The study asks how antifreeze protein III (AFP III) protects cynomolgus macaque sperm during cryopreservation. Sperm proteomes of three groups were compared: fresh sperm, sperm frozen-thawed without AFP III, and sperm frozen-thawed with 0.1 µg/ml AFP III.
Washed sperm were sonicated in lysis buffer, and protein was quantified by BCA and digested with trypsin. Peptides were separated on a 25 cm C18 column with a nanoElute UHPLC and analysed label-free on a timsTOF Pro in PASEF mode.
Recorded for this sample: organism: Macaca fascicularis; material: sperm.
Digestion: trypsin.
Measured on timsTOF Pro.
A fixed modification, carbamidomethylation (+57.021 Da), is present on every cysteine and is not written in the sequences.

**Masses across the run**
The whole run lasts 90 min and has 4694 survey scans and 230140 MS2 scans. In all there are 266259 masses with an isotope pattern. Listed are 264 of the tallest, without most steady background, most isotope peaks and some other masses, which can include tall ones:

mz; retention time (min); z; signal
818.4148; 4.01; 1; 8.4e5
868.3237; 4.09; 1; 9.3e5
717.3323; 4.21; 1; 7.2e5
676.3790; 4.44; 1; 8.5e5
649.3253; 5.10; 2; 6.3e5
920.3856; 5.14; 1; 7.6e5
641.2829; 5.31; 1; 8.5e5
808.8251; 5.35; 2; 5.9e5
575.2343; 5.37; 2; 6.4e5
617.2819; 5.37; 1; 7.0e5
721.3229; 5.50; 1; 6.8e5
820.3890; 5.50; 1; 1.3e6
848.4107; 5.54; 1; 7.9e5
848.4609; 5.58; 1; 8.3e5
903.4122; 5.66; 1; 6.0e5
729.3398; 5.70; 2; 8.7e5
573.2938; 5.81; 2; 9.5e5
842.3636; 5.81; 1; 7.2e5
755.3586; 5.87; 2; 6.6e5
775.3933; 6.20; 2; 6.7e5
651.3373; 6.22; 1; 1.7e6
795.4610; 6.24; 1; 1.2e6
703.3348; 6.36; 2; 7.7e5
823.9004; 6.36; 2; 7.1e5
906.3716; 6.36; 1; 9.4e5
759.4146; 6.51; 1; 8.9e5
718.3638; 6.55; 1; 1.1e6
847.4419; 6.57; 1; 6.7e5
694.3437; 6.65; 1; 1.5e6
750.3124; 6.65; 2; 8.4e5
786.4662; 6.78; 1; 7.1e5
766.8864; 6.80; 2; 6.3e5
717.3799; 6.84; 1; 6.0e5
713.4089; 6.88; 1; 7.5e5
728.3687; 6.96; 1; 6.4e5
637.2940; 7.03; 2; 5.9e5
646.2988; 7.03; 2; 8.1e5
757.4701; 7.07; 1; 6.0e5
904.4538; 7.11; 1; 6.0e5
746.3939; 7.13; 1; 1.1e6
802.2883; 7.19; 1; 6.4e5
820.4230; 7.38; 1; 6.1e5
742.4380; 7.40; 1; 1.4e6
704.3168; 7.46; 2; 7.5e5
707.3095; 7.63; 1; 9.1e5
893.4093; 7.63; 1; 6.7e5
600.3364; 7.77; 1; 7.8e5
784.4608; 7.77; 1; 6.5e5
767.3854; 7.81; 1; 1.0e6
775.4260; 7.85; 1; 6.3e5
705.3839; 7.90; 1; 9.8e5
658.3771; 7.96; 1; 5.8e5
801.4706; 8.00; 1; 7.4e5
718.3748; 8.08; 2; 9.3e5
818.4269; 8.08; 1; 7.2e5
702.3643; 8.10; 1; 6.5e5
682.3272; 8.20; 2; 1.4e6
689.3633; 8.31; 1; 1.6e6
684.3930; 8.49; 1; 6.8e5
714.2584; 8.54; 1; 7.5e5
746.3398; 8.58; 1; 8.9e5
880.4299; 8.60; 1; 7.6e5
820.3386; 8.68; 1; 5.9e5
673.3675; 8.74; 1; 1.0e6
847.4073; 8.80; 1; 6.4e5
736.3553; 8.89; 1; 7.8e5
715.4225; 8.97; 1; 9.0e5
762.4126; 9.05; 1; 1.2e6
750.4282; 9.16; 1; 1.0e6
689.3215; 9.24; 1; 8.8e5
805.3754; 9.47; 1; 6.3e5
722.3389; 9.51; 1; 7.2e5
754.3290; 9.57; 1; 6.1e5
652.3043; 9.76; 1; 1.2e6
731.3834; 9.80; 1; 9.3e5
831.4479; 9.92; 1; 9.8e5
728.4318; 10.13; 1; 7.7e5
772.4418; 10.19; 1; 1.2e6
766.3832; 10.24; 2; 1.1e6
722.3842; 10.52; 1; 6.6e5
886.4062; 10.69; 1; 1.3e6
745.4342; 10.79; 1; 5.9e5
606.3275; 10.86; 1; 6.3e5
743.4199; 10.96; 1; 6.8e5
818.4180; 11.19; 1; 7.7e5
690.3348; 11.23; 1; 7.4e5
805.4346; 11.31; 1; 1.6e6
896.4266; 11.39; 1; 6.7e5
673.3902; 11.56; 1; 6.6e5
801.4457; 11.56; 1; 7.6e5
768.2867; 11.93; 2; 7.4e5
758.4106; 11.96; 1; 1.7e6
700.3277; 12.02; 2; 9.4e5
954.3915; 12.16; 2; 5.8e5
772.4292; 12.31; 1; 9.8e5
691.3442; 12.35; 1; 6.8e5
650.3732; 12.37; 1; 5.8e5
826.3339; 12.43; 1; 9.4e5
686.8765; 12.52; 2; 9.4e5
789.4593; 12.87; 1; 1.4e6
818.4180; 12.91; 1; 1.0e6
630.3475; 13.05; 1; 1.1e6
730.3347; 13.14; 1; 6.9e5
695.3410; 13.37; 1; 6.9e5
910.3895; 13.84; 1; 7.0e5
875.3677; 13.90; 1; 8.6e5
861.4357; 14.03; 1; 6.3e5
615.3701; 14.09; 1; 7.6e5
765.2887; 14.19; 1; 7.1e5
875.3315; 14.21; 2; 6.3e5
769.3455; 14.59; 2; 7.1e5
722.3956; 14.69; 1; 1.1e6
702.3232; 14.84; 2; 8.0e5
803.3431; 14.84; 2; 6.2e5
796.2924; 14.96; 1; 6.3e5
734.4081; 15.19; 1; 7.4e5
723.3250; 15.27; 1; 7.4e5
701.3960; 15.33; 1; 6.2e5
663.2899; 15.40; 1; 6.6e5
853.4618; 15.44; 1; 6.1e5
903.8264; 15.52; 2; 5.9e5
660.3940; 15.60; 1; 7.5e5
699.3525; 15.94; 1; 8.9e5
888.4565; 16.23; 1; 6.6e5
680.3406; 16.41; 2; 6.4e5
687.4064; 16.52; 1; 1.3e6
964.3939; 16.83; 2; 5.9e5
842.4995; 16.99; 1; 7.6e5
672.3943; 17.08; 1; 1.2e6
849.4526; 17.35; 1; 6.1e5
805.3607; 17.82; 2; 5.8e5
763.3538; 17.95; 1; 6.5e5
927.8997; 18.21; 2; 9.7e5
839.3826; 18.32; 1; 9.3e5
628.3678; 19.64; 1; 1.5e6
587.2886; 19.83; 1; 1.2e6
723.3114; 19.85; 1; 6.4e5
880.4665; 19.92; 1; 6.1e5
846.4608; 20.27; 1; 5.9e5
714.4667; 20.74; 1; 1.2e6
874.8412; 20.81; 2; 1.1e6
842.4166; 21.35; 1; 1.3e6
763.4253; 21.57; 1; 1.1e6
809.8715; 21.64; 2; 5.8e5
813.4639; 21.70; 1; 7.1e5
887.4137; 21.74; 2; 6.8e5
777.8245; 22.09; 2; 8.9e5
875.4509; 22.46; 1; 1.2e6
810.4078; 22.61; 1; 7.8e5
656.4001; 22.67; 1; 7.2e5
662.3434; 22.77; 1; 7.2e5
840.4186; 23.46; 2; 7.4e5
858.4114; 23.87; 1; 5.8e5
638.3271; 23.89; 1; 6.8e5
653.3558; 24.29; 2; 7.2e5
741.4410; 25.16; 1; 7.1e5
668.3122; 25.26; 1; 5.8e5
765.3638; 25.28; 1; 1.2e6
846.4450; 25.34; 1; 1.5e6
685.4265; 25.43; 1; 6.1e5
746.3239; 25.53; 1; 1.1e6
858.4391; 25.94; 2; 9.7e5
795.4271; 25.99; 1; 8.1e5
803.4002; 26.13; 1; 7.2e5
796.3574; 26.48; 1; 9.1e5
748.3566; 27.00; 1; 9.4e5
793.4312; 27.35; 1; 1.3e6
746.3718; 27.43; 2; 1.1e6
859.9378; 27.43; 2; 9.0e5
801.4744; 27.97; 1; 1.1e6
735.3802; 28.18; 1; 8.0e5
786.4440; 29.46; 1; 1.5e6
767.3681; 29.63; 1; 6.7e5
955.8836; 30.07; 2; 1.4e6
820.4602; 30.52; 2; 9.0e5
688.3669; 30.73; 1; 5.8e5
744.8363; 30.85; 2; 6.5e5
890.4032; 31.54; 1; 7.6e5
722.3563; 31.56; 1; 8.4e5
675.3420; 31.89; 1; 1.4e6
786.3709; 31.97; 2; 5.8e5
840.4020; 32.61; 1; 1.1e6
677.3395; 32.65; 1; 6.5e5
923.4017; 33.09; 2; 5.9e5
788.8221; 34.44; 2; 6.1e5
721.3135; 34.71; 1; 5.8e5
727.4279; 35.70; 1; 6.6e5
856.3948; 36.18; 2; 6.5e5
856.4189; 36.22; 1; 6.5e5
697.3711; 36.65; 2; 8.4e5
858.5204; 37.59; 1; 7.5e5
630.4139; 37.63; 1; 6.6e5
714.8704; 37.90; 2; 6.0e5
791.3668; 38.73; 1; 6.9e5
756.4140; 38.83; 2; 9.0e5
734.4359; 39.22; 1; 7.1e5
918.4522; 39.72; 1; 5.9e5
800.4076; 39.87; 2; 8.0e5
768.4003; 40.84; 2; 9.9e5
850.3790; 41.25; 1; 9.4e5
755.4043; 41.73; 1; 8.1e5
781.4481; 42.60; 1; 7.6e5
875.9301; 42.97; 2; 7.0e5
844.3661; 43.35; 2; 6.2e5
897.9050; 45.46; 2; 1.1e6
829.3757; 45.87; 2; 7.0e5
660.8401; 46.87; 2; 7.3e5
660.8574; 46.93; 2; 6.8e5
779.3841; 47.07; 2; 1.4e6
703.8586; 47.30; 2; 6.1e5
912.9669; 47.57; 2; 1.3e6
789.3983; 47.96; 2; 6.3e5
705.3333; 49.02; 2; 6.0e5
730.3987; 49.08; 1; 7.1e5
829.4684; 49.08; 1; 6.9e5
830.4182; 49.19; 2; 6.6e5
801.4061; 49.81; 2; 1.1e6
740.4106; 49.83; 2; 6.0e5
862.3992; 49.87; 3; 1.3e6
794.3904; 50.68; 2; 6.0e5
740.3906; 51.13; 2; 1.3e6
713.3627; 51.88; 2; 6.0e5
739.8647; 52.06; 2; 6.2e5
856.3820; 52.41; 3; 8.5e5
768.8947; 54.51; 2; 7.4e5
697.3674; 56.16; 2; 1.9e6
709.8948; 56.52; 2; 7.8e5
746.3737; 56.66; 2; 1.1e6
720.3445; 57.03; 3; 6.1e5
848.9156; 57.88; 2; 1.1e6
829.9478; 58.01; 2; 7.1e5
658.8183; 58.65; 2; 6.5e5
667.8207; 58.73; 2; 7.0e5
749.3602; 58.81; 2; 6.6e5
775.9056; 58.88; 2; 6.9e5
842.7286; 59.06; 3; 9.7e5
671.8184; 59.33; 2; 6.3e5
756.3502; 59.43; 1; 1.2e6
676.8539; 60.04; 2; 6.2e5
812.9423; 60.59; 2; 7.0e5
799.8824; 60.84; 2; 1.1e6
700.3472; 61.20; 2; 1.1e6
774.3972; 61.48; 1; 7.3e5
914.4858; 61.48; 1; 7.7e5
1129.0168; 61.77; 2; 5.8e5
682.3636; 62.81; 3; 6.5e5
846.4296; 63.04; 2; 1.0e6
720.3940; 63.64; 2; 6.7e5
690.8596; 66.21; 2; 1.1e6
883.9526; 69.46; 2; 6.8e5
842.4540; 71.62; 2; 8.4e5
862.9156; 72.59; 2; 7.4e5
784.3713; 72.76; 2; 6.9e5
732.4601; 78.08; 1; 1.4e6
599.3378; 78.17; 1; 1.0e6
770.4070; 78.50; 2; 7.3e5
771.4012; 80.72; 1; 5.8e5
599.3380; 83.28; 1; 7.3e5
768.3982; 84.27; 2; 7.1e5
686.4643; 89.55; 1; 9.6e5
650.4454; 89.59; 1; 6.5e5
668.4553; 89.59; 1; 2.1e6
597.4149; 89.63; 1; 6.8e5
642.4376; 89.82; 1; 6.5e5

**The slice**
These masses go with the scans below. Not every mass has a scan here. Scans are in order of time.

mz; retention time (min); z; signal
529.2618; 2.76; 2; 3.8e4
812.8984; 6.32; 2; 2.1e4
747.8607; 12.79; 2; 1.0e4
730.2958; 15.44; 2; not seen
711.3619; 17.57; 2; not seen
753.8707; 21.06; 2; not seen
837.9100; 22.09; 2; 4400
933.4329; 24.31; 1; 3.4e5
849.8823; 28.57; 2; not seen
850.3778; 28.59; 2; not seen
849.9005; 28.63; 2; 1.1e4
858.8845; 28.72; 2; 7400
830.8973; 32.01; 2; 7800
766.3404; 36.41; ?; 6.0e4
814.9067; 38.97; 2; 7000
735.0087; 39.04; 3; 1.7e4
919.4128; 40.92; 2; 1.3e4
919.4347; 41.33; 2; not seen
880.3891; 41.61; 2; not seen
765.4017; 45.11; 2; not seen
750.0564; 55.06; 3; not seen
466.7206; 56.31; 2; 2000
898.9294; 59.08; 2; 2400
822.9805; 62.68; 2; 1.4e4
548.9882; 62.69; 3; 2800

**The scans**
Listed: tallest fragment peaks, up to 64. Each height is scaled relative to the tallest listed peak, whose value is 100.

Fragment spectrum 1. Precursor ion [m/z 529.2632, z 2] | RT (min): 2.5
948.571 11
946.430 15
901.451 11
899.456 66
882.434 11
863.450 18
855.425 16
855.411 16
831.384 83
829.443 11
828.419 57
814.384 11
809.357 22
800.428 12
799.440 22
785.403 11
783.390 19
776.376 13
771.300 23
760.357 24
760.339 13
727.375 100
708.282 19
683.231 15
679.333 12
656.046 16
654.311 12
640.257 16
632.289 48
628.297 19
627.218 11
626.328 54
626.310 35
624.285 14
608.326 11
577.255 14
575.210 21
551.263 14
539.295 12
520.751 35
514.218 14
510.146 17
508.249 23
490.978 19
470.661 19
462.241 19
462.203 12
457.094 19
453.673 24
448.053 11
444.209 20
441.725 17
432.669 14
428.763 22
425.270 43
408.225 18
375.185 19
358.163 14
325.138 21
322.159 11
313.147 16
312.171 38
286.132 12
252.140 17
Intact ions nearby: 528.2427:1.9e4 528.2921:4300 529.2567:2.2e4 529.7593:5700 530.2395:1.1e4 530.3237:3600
Peaks accounted for:
312.17	y2
539.30	y4
626.33	y5
727.38	y6
828.42	y7
899.46	y8
408.23	y3-17
882.43	y8-17
313.15	b4-18
520.75	p-17(2+)
Assignment: SAATTSNLHR
Posterior probability: 0.90

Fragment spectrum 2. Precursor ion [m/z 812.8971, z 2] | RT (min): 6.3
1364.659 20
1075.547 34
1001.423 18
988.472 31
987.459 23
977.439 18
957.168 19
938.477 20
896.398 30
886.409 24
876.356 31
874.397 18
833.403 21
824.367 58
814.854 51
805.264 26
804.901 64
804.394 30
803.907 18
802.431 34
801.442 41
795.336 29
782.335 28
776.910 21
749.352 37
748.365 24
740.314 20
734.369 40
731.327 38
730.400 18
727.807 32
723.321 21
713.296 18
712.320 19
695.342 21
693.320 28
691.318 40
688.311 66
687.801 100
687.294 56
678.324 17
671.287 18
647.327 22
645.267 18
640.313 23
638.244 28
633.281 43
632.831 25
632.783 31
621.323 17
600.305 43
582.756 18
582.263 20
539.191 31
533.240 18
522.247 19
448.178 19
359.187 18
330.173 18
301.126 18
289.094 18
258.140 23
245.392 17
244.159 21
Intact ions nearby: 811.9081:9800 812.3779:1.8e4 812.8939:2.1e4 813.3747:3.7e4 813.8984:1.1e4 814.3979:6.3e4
Peaks accounted for:
244.16	y2
730.40	y7
801.44	y8
938.48	y9
1075.55	y10
258.14	b3
687.29	b6
824.37	b7
691.32	b13(2+)
582.26	b11-18(2+)
582.76	b11-17(2+)
632.78	b12-18(2+)
633.28	b12-17(2+)
731.33	b14-17(2+)
803.91	p-18(2+)
804.39	p-17(2+)
Assignment: TGVEYHHAGTQTVPK
Posterior probability: 0.65

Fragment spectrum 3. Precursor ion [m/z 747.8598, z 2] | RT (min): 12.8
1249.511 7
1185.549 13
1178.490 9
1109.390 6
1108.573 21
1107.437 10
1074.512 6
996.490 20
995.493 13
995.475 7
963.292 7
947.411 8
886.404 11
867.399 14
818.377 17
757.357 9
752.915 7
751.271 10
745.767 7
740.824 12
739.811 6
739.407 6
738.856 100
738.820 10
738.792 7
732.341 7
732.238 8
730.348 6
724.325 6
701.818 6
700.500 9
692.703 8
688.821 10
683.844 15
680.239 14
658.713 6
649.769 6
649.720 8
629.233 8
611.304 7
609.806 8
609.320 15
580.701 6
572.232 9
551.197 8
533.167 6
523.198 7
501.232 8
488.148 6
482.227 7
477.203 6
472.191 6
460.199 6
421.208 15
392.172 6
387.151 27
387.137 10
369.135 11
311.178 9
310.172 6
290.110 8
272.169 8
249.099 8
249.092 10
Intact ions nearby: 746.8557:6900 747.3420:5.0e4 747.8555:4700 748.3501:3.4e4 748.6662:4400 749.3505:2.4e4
Peaks accounted for:
310.17	y2
609.32	y5
867.40	y7
995.49	y8
1108.57	y9
757.36	b6
886.40	b7
1185.55	b10
421.21	y3-18
369.14	b3-18
738.86	p-18(2+)
Assignment: EEQLKEEGIEYK
Posterior probability: 0.90

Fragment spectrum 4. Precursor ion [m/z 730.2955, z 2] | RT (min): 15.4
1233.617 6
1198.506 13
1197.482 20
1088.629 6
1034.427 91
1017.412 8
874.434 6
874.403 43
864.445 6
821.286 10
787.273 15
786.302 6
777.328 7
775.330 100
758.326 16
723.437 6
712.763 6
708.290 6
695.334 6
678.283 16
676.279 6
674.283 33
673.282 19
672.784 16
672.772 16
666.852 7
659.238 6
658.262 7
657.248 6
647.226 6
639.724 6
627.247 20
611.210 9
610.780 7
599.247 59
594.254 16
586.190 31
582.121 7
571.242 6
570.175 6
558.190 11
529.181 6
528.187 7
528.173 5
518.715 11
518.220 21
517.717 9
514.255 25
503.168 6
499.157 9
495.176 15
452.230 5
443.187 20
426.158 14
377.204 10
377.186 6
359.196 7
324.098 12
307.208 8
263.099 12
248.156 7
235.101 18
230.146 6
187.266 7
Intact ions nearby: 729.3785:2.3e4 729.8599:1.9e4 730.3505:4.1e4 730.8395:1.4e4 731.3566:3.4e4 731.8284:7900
Peaks accounted for:
248.16	y2
514.26	y4
674.28	y5
775.33	y6
874.40	y7
1034.43	y8
517.72	y8(2+)
1197.48	y9
599.25	y9(2+)
672.78	y10(2+)
263.10	b2
426.16	b3
586.19	b4
786.30	b6
657.25	b10(2+)
230.15	y2-18
235.10	a2
558.19	a4
324.10	int(YC)
673.28	y10(2+) iso1
Assignment: DFYCVTCHETK
Posterior probability: 0.99

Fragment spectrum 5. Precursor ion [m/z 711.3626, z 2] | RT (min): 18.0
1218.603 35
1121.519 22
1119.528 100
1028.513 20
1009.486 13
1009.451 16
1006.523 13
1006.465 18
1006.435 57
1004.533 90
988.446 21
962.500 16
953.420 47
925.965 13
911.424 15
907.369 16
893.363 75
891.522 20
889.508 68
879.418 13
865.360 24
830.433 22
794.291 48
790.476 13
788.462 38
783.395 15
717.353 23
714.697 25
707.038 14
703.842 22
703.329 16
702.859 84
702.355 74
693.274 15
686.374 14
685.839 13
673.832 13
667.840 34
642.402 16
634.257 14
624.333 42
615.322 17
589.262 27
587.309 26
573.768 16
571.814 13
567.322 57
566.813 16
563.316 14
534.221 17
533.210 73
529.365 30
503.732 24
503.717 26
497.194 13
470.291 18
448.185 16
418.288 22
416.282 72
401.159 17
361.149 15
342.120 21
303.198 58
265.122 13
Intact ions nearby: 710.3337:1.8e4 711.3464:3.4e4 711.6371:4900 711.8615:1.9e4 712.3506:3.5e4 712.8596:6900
Peaks accounted for:
303.20	y3
416.28	y4
529.37	y5
788.46	y7
889.51	y8
1004.53	y9
566.81	y10(2+)
624.33	y11(2+)
667.84	y12(2+)
533.21	b5
634.26	b6
794.29	b7
893.36	b8
1006.47	b9
503.73	b9(2+)
1119.53	b10
1218.60	b11
615.32	y11-18(2+)
401.16	b4-17
988.45	b9-18
865.36	a8
702.36	p-18(2+)
702.86	p-17(2+)
361.15	int(TCV)
Assignment: SSDKDTCVLLVGK
Posterior probability: 0.99

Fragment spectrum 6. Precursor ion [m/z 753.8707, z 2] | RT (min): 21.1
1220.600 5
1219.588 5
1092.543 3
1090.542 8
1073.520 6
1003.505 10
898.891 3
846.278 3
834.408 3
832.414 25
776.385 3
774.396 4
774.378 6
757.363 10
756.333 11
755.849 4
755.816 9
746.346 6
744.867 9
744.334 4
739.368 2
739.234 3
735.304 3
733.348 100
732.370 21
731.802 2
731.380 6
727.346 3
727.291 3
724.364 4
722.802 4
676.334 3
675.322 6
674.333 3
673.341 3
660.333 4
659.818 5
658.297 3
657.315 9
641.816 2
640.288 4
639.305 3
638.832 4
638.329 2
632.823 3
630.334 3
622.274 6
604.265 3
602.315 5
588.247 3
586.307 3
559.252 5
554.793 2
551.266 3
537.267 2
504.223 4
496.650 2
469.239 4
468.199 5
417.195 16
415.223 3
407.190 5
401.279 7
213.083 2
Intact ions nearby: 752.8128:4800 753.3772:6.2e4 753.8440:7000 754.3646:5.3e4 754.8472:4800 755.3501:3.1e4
Peaks accounted for:
407.19	y3
733.35	y6
832.41	y7
1003.51	y8
1090.54	y9
1219.59	y10
659.82	y11(2+)
417.20	b4
504.22	b5
675.32	b6
774.40	b7
1073.52	y9-17
537.27	y9-17(2+)
657.32	b6-18
658.30	b6-17
757.36	b7-17
744.87	p-18(2+)
1220.60	y10 iso1
Assignment: TSVESK(carb)VPTQMEK
Posterior probability: 0.90

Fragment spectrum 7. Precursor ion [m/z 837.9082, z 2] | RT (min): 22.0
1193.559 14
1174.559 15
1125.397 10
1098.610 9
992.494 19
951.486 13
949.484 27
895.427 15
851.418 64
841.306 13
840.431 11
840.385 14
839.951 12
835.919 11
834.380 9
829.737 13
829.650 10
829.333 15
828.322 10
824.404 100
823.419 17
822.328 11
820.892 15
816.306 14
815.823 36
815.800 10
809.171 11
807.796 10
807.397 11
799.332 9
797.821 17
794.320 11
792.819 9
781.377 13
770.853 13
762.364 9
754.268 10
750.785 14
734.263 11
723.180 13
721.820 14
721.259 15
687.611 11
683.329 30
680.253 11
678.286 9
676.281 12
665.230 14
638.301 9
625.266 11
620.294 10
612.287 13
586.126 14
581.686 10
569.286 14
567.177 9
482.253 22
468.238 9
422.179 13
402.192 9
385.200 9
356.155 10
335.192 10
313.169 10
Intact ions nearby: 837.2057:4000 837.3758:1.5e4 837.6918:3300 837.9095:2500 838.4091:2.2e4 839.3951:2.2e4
Peaks accounted for:
824.40	y7
992.49	y9
1193.56	y11
482.25	b5
569.29	b6
683.33	b7
851.42	b9
1174.56	b12
612.29	y5-18
762.36	b8-18
834.38	b9-17
823.42	a9
Assignment: PGLVDSNPAPPEPQEK
Posterior probability: 0.90

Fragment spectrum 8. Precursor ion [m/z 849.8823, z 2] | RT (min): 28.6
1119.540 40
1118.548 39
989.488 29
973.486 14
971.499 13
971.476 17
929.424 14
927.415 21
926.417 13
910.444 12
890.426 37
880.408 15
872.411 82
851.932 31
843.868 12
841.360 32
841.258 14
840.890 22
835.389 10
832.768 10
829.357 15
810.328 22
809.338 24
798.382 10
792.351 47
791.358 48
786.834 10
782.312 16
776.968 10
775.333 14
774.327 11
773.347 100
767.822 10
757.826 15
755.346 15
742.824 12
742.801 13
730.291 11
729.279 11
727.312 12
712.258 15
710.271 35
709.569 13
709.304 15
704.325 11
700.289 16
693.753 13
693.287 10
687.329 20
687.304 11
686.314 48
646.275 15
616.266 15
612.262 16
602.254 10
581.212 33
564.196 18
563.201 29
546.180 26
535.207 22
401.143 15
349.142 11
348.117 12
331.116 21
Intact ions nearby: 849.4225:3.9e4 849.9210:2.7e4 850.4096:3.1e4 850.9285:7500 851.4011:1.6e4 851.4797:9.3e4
Peaks accounted for: -
Assignment: no peptide assigned

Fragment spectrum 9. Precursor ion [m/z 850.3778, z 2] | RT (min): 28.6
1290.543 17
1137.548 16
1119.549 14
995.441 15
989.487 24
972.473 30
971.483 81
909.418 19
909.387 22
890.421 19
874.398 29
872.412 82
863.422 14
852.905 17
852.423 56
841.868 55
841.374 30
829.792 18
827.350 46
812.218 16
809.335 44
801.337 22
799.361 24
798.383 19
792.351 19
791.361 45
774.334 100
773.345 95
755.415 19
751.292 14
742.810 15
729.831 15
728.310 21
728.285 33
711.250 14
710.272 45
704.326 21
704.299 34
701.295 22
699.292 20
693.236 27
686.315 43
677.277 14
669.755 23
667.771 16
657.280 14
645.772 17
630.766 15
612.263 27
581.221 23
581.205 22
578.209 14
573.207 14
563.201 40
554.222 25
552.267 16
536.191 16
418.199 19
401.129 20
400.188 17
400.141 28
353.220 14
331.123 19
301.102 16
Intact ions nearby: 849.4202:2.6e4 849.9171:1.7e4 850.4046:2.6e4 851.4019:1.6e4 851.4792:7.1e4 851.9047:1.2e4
Peaks accounted for: -
Assignment: unidentified

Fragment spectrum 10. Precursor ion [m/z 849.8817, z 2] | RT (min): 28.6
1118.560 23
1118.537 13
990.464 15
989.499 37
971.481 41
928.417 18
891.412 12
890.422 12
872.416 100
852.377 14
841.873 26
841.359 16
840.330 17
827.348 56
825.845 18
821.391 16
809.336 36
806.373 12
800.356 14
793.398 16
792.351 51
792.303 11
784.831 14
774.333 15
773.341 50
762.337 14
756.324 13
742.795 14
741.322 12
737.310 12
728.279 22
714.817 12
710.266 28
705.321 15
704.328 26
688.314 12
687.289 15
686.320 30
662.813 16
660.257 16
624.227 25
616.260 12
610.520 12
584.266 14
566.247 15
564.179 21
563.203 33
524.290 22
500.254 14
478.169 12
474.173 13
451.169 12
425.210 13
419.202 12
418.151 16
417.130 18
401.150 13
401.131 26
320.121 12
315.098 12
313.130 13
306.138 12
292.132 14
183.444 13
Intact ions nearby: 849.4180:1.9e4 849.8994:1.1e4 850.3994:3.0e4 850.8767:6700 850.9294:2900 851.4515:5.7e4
Peaks accounted for:
704.33	y6
773.34	y7
872.42	y8
971.48	y9
1118.56	y10
806.37	y14(2+)
418.15	b4
728.28	b6
827.35	b7
616.26	y5-17
686.32	y6-18
687.29	y6-17
756.32	y7-17
401.13	b4-17
563.20	b5-18
564.18	b5-17
710.27	b6-18
809.34	b7-18
841.36	p-17(2+)
Assignment: SQDSYFVVS(-h2o)ATNENR
Posterior probability: 0.75
Not ruled out: SQDSYFVVSAT(-h2o)NENR (0.10)

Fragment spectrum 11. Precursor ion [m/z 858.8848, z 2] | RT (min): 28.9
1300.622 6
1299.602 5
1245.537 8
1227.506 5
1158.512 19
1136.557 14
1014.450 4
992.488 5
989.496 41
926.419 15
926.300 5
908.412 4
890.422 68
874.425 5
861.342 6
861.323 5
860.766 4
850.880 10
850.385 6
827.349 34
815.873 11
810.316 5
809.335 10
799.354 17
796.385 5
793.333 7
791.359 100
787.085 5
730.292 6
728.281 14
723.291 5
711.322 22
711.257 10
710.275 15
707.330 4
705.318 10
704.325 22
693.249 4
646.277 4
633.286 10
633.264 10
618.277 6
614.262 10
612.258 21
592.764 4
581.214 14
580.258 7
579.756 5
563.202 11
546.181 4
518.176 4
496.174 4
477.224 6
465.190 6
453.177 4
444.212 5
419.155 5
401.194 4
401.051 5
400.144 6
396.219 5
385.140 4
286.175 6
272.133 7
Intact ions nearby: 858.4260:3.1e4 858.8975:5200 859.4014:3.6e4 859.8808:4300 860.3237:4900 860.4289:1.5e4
Peaks accounted for:
633.29	y5
704.33	y6
791.36	y7
890.42	y8
989.50	y9
1136.56	y10
581.21	b5
728.28	b6
827.35	b7
926.42	b8
272.13	y2-17
400.14	b4-18
563.20	b5-18
710.28	b6-18
711.26	b6-17
809.34	b7-18
810.32	b7-17
908.41	b8-18
799.35	a7
286.18	int(VVS)
Assignment: SQDSYFVVSATNENR
Posterior probability: 0.99

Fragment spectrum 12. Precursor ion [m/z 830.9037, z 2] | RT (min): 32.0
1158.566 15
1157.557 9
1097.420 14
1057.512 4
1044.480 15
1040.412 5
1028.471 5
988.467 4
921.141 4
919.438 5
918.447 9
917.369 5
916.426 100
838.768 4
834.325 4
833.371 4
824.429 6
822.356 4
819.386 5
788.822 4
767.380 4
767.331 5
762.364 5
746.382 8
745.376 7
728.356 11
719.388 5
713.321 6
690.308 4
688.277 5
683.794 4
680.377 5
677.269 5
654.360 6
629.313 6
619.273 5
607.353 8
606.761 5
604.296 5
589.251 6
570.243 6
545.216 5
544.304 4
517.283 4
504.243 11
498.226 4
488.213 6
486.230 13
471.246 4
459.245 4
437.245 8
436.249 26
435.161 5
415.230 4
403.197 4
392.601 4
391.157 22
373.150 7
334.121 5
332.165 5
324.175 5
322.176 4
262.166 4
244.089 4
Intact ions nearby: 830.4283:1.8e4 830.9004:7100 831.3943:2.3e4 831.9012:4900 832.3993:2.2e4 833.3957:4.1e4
Peaks accounted for:
762.36	y7
819.39	y8
916.43	y9
1044.48	y10
1157.56	y11
244.09	b2
391.16	b3
504.24	b4
745.38	b6
373.15	b3-18
486.23	b4-18
728.36	b6-17
824.43	b7-18
Assignment: ENFILQPGNTEEAAK
Posterior probability: 0.99

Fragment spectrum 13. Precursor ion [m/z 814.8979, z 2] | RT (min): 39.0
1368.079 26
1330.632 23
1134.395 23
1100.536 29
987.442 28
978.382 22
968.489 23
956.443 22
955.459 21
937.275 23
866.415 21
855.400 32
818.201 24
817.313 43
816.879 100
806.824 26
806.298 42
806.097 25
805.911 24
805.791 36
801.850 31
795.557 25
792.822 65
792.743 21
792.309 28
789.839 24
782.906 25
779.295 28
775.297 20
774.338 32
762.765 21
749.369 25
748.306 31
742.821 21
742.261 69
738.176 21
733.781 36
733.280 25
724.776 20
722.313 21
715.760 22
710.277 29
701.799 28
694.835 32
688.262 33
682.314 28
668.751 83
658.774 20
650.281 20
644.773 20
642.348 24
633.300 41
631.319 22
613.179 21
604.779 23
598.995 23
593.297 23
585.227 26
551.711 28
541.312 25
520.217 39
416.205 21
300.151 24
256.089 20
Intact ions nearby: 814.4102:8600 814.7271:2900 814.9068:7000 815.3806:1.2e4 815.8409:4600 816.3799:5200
Peaks accounted for:
774.34	y7
1100.54	y10
300.15	b3
642.35	b6
805.91	p-18(2+)
Assignment: DALTQINVHYGGVQN
Posterior probability: 0.25

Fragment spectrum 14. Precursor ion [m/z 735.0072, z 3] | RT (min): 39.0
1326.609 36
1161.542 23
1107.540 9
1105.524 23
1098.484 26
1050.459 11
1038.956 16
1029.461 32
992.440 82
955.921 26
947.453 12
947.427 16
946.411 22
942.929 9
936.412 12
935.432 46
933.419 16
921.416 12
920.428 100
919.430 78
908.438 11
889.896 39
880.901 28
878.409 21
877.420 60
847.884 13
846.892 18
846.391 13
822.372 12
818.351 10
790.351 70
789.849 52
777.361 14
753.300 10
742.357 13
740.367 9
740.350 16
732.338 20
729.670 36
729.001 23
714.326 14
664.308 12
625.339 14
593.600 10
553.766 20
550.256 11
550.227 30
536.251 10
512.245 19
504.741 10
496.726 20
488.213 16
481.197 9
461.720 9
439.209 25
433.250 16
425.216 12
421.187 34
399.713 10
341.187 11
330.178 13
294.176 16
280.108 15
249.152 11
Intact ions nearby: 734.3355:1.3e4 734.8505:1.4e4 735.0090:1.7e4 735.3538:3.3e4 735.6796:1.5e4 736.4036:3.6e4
Peaks accounted for:
294.18	y2
425.22	y3
512.25	y4
625.34	y5
740.37	y6
877.42	y7
439.21	y7(2+)
992.44	y8
496.73	y8(2+)
1105.52	y9
433.25	b3
777.36	b6
878.41	b7
935.43	b8
1098.48	b9
1326.61	b11
732.34	b12(2+)
789.85	b13(2+)
846.39	b14(2+)
889.90	b15(2+)
488.21	y8-17(2+)
880.90	b15-18(2+)
946.41	b16-18(2+)
729.00	p-18(3+)
341.19	int(RPS)
481.20	int(IDHD)
790.35	b13(2+) iso1
846.89	b14(2+) iso1
Assignment: YLRPSCTGYIDHDISMFK
Posterior probability: 0.99

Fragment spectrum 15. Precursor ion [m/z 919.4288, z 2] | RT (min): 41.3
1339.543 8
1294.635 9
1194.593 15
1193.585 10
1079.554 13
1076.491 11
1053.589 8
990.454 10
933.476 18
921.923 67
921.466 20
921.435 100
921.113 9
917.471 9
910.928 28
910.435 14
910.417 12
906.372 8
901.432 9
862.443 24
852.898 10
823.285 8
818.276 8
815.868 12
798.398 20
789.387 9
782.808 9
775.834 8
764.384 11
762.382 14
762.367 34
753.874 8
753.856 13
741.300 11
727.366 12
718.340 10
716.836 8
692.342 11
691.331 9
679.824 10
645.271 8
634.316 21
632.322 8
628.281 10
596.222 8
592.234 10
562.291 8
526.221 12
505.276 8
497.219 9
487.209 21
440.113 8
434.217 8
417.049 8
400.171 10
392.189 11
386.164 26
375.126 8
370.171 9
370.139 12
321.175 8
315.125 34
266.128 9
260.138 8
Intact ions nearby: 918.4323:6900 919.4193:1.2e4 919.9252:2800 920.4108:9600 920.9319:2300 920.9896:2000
Peaks accounted for:
392.19	y3
505.28	y4
634.32	y5
762.38	y6
1079.55	y9
1193.59	y10
1294.64	y11
315.13	b3
386.16	b4
487.21	b5
645.27	b7
1076.49	b11
260.14	y2-18
718.34	y13-17(2+)
753.86	y14-17(2+)
789.39	y15-17(2+)
526.22	b6-18
741.30	b8-18
910.44	p-18(2+)
910.93	p-17(2+)
1194.59	y10 iso1
Assignment: DQAATGTNFAVQEINMK
Posterior probability: 0.99

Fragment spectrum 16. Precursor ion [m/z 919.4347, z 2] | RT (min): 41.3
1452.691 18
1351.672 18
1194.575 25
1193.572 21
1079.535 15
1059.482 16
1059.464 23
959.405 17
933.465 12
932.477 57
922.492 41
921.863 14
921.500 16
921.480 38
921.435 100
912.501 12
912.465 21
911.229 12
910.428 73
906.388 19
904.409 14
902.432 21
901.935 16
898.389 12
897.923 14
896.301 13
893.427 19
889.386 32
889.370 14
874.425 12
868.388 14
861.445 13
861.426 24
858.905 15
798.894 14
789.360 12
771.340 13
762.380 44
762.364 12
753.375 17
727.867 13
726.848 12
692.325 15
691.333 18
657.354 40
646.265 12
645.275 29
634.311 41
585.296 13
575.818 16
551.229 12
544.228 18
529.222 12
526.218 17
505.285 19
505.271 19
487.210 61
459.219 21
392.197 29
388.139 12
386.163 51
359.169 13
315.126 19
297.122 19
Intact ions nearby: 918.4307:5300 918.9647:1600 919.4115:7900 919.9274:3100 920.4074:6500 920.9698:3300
The same precursor as scan 15 and at about the same time. The peaks in common include scan 15's b5, b7, y3, y4, y5, y6, y9 and y10.
Peaks accounted for:
392.20	y3
505.29	y4
634.31	y5
762.38	y6
861.45	y7
932.48	y8
1079.54	y9
1193.57	y10
1351.67	y12
1452.69	y13
726.85	y13(2+)
762.36	y14(2+)
315.13	b3
386.16	b4
487.21	b5
544.23	b6
645.28	b7
906.39	b9
753.38	y14-18(2+)
297.12	b3-18
526.22	b6-18
889.37	b9-17
959.41	b10-18
1059.48	b11-17
910.43	p-18(2+)
359.17	int(INM)
1194.58	y10 iso1
Assignment: DQAATGTNFAVQEINMK
Posterior probability: 0.99

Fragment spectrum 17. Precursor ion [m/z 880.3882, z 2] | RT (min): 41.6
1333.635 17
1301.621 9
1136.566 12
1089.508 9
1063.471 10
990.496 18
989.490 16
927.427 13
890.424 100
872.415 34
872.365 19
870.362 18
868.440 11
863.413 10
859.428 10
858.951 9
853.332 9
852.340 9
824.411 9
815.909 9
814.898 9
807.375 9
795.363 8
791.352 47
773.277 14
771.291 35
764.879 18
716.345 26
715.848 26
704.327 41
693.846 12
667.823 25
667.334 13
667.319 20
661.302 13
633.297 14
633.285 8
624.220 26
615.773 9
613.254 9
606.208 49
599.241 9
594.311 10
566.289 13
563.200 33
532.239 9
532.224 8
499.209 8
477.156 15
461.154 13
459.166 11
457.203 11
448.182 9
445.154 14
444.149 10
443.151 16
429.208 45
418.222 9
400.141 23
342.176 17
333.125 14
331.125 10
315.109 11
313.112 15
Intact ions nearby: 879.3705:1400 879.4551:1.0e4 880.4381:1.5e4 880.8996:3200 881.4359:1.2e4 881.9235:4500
Compared with scan 11, this peptide measures about 43.01 Da heavier. Shared peaks include that scan's y5, y6, y7, y8, y9 and y10. Shifted by that mass: scan 11's b5 to 624.22, b6 to 771.29, b7 to 870.36.
Peaks accounted for:
532.24	y4
633.30	y5
704.33	y6
791.35	y7
890.42	y8
989.49	y9
1136.57	y10
693.85	y12(2+)
461.15	b4
624.22	b5
771.29	b6
870.36	b7
872.42	y8-18
443.15	b4-18
606.21	b5-18
852.34	b7-18
853.33	b7-17
313.11	int(QDS-18)
331.13	int(QDS)
990.50	y9 iso1
Assignment: (carb)-SQDSYFVVSATNENR
Posterior probability: 0.65

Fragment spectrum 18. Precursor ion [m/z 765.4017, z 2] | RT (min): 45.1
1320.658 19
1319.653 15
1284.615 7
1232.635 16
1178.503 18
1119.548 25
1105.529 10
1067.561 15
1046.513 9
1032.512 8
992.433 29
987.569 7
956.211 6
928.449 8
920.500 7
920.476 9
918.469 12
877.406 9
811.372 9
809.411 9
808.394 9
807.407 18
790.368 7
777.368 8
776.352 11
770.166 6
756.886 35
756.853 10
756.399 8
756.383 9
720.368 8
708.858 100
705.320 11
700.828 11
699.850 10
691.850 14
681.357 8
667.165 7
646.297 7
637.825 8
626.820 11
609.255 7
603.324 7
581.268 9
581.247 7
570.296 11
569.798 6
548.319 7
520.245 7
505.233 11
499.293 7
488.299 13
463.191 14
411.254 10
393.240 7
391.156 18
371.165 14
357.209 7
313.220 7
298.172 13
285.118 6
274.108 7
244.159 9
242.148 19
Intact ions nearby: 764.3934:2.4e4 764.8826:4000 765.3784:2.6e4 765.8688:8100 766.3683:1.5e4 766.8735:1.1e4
Peaks accounted for:
488.30	y4
603.32	y5
918.47	y8
1032.51	y9
1119.55	y10
1232.64	y11
1319.65	y12
708.86	y13(2+)
298.17	b3
411.25	b4
1284.62	b12
357.21	y3-18
699.85	y13-18(2+)
393.24	b4-18
681.36	b7-18
811.37	b8-17
756.40	p-18(2+)
756.89	p-17(2+)
1320.66	y12 iso1
Assignment: LPSLSNSEVDLEVK
Posterior probability: 0.99

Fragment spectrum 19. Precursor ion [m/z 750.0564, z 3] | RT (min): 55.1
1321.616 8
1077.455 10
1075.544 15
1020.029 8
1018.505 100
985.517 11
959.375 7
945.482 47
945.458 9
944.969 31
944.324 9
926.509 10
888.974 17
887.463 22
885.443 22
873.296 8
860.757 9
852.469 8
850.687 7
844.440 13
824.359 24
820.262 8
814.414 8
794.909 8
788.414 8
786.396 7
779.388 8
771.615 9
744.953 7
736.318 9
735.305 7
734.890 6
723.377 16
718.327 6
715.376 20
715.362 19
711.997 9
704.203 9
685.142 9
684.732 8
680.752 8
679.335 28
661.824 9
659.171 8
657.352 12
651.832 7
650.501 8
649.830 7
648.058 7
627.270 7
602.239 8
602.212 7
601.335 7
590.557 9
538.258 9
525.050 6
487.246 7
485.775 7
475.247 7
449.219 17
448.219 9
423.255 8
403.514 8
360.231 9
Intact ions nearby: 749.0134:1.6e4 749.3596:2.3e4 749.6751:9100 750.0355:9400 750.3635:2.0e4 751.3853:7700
Peaks accounted for:
448.22	y3
715.38	y6
887.46	y15(2+)
944.97	y16(2+)
1018.51	y17(2+)
360.23	b3
475.25	b4
844.44	b15(2+)
657.35	b6-18
786.40	b7-18
985.52	b17-17(2+)
Assignment: VIFDSLEPHREPLPGIWDK
Posterior probability: 0.90

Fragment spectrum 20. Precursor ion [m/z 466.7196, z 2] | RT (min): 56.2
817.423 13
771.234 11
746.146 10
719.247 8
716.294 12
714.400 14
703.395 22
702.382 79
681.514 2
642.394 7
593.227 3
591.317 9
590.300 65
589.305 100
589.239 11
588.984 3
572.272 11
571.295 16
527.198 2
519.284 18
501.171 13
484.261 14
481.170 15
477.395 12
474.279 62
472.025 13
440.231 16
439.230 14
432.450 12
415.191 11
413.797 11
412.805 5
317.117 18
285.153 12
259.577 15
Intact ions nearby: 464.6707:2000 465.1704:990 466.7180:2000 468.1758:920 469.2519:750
Peaks accounted for:
474.28	y3
589.31	y4
702.38	y5
817.42	y6
571.30	y4-18
572.27	y4-17
Assignment: DDIDWLR
Posterior probability: 0.95

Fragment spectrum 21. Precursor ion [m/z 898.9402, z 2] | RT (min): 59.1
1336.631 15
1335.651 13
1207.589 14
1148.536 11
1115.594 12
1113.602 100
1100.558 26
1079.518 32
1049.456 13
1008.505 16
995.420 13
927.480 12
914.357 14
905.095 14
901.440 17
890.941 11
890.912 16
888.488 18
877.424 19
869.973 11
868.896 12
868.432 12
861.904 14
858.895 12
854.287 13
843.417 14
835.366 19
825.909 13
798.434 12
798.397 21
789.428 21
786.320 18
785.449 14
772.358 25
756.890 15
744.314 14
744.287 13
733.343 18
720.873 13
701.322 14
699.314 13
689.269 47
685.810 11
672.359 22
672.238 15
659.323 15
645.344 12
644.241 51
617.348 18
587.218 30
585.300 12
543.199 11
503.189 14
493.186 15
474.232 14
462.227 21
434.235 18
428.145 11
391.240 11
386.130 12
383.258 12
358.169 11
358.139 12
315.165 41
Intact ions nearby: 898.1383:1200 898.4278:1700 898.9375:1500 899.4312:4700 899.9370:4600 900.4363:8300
Peaks accounted for:
434.24	y3
1008.51	y8
1079.52	y9
1207.59	y11
1335.65	y12
798.40	y14(2+)
315.17	b3
462.23	b4
1148.54	b11
659.32	y12-18(2+)
733.34	y13-17(2+)
701.32	b7-17
772.36	b8-17
Assignment: SNLFQGAAEETKSLMK(carb)
Posterior probability: 0.55
Not ruled out: SNLFQGAAEETK(carb)SLMK (0.30)

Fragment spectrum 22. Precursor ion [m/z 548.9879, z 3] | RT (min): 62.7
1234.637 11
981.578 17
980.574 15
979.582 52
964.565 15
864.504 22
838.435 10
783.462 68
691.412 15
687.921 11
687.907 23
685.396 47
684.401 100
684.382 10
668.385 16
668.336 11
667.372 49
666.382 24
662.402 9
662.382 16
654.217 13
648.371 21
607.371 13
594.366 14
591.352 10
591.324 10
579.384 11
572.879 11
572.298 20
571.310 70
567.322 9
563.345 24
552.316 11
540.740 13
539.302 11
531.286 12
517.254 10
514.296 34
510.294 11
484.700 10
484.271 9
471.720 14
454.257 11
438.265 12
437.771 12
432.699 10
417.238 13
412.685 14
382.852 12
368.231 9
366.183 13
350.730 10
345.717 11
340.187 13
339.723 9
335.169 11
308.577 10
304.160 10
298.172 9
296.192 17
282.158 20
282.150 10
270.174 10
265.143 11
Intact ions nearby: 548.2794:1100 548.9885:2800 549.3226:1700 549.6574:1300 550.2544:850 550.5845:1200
Peaks accounted for:
304.16	y2
417.24	y3
514.30	y4
571.31	y5
684.40	y6
783.46	y7
979.58	y9
666.38	b7
667.37	y6-17
648.37	b7-18
296.19	int(PVV)
298.17	int(PSL)
Assignment: VTAPPSLPVVIGPLER
Posterior probability: 0.90

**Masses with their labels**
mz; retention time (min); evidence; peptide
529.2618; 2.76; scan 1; SAATTSNLHR
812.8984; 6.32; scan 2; TGVEYHHAGTQTVPK (uncertain)
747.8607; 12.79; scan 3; EEQLKEEGIEYK
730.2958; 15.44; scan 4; DFYCVTCHETK
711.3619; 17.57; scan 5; SSDKDTCVLLVGK
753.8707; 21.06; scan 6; TSVESK(carb)VPTQMEK
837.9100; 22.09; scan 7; PGLVDSNPAPPEPQEK
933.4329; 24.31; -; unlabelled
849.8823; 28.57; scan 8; unlabelled
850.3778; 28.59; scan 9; unlabelled
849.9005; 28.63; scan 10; SQDSYFVVS(-h2o)ATNENR (site uncertain)
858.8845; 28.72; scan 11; SQDSYFVVSATNENR
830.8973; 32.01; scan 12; ENFILQPGNTEEAAK
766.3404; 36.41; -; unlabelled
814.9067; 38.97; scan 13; DALTQINVHYGGVQN (only a guess)
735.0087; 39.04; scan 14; YLRPSCTGYIDHDISMFK
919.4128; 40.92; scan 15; DQAATGTNFAVQEINMK
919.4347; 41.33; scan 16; DQAATGTNFAVQEINMK
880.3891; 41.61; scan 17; (carb)-SQDSYFVVSATNENR (uncertain)
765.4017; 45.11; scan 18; LPSLSNSEVDLEVK
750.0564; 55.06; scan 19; VIFDSLEPHREPLPGIWDK
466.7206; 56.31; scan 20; DDIDWLR
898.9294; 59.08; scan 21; SNLFQGAAEETKSLMK(carb) (site uncertain)
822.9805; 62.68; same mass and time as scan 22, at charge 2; VTAPPSLPVVIGPLER
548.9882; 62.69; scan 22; VTAPPSLPVVIGPLER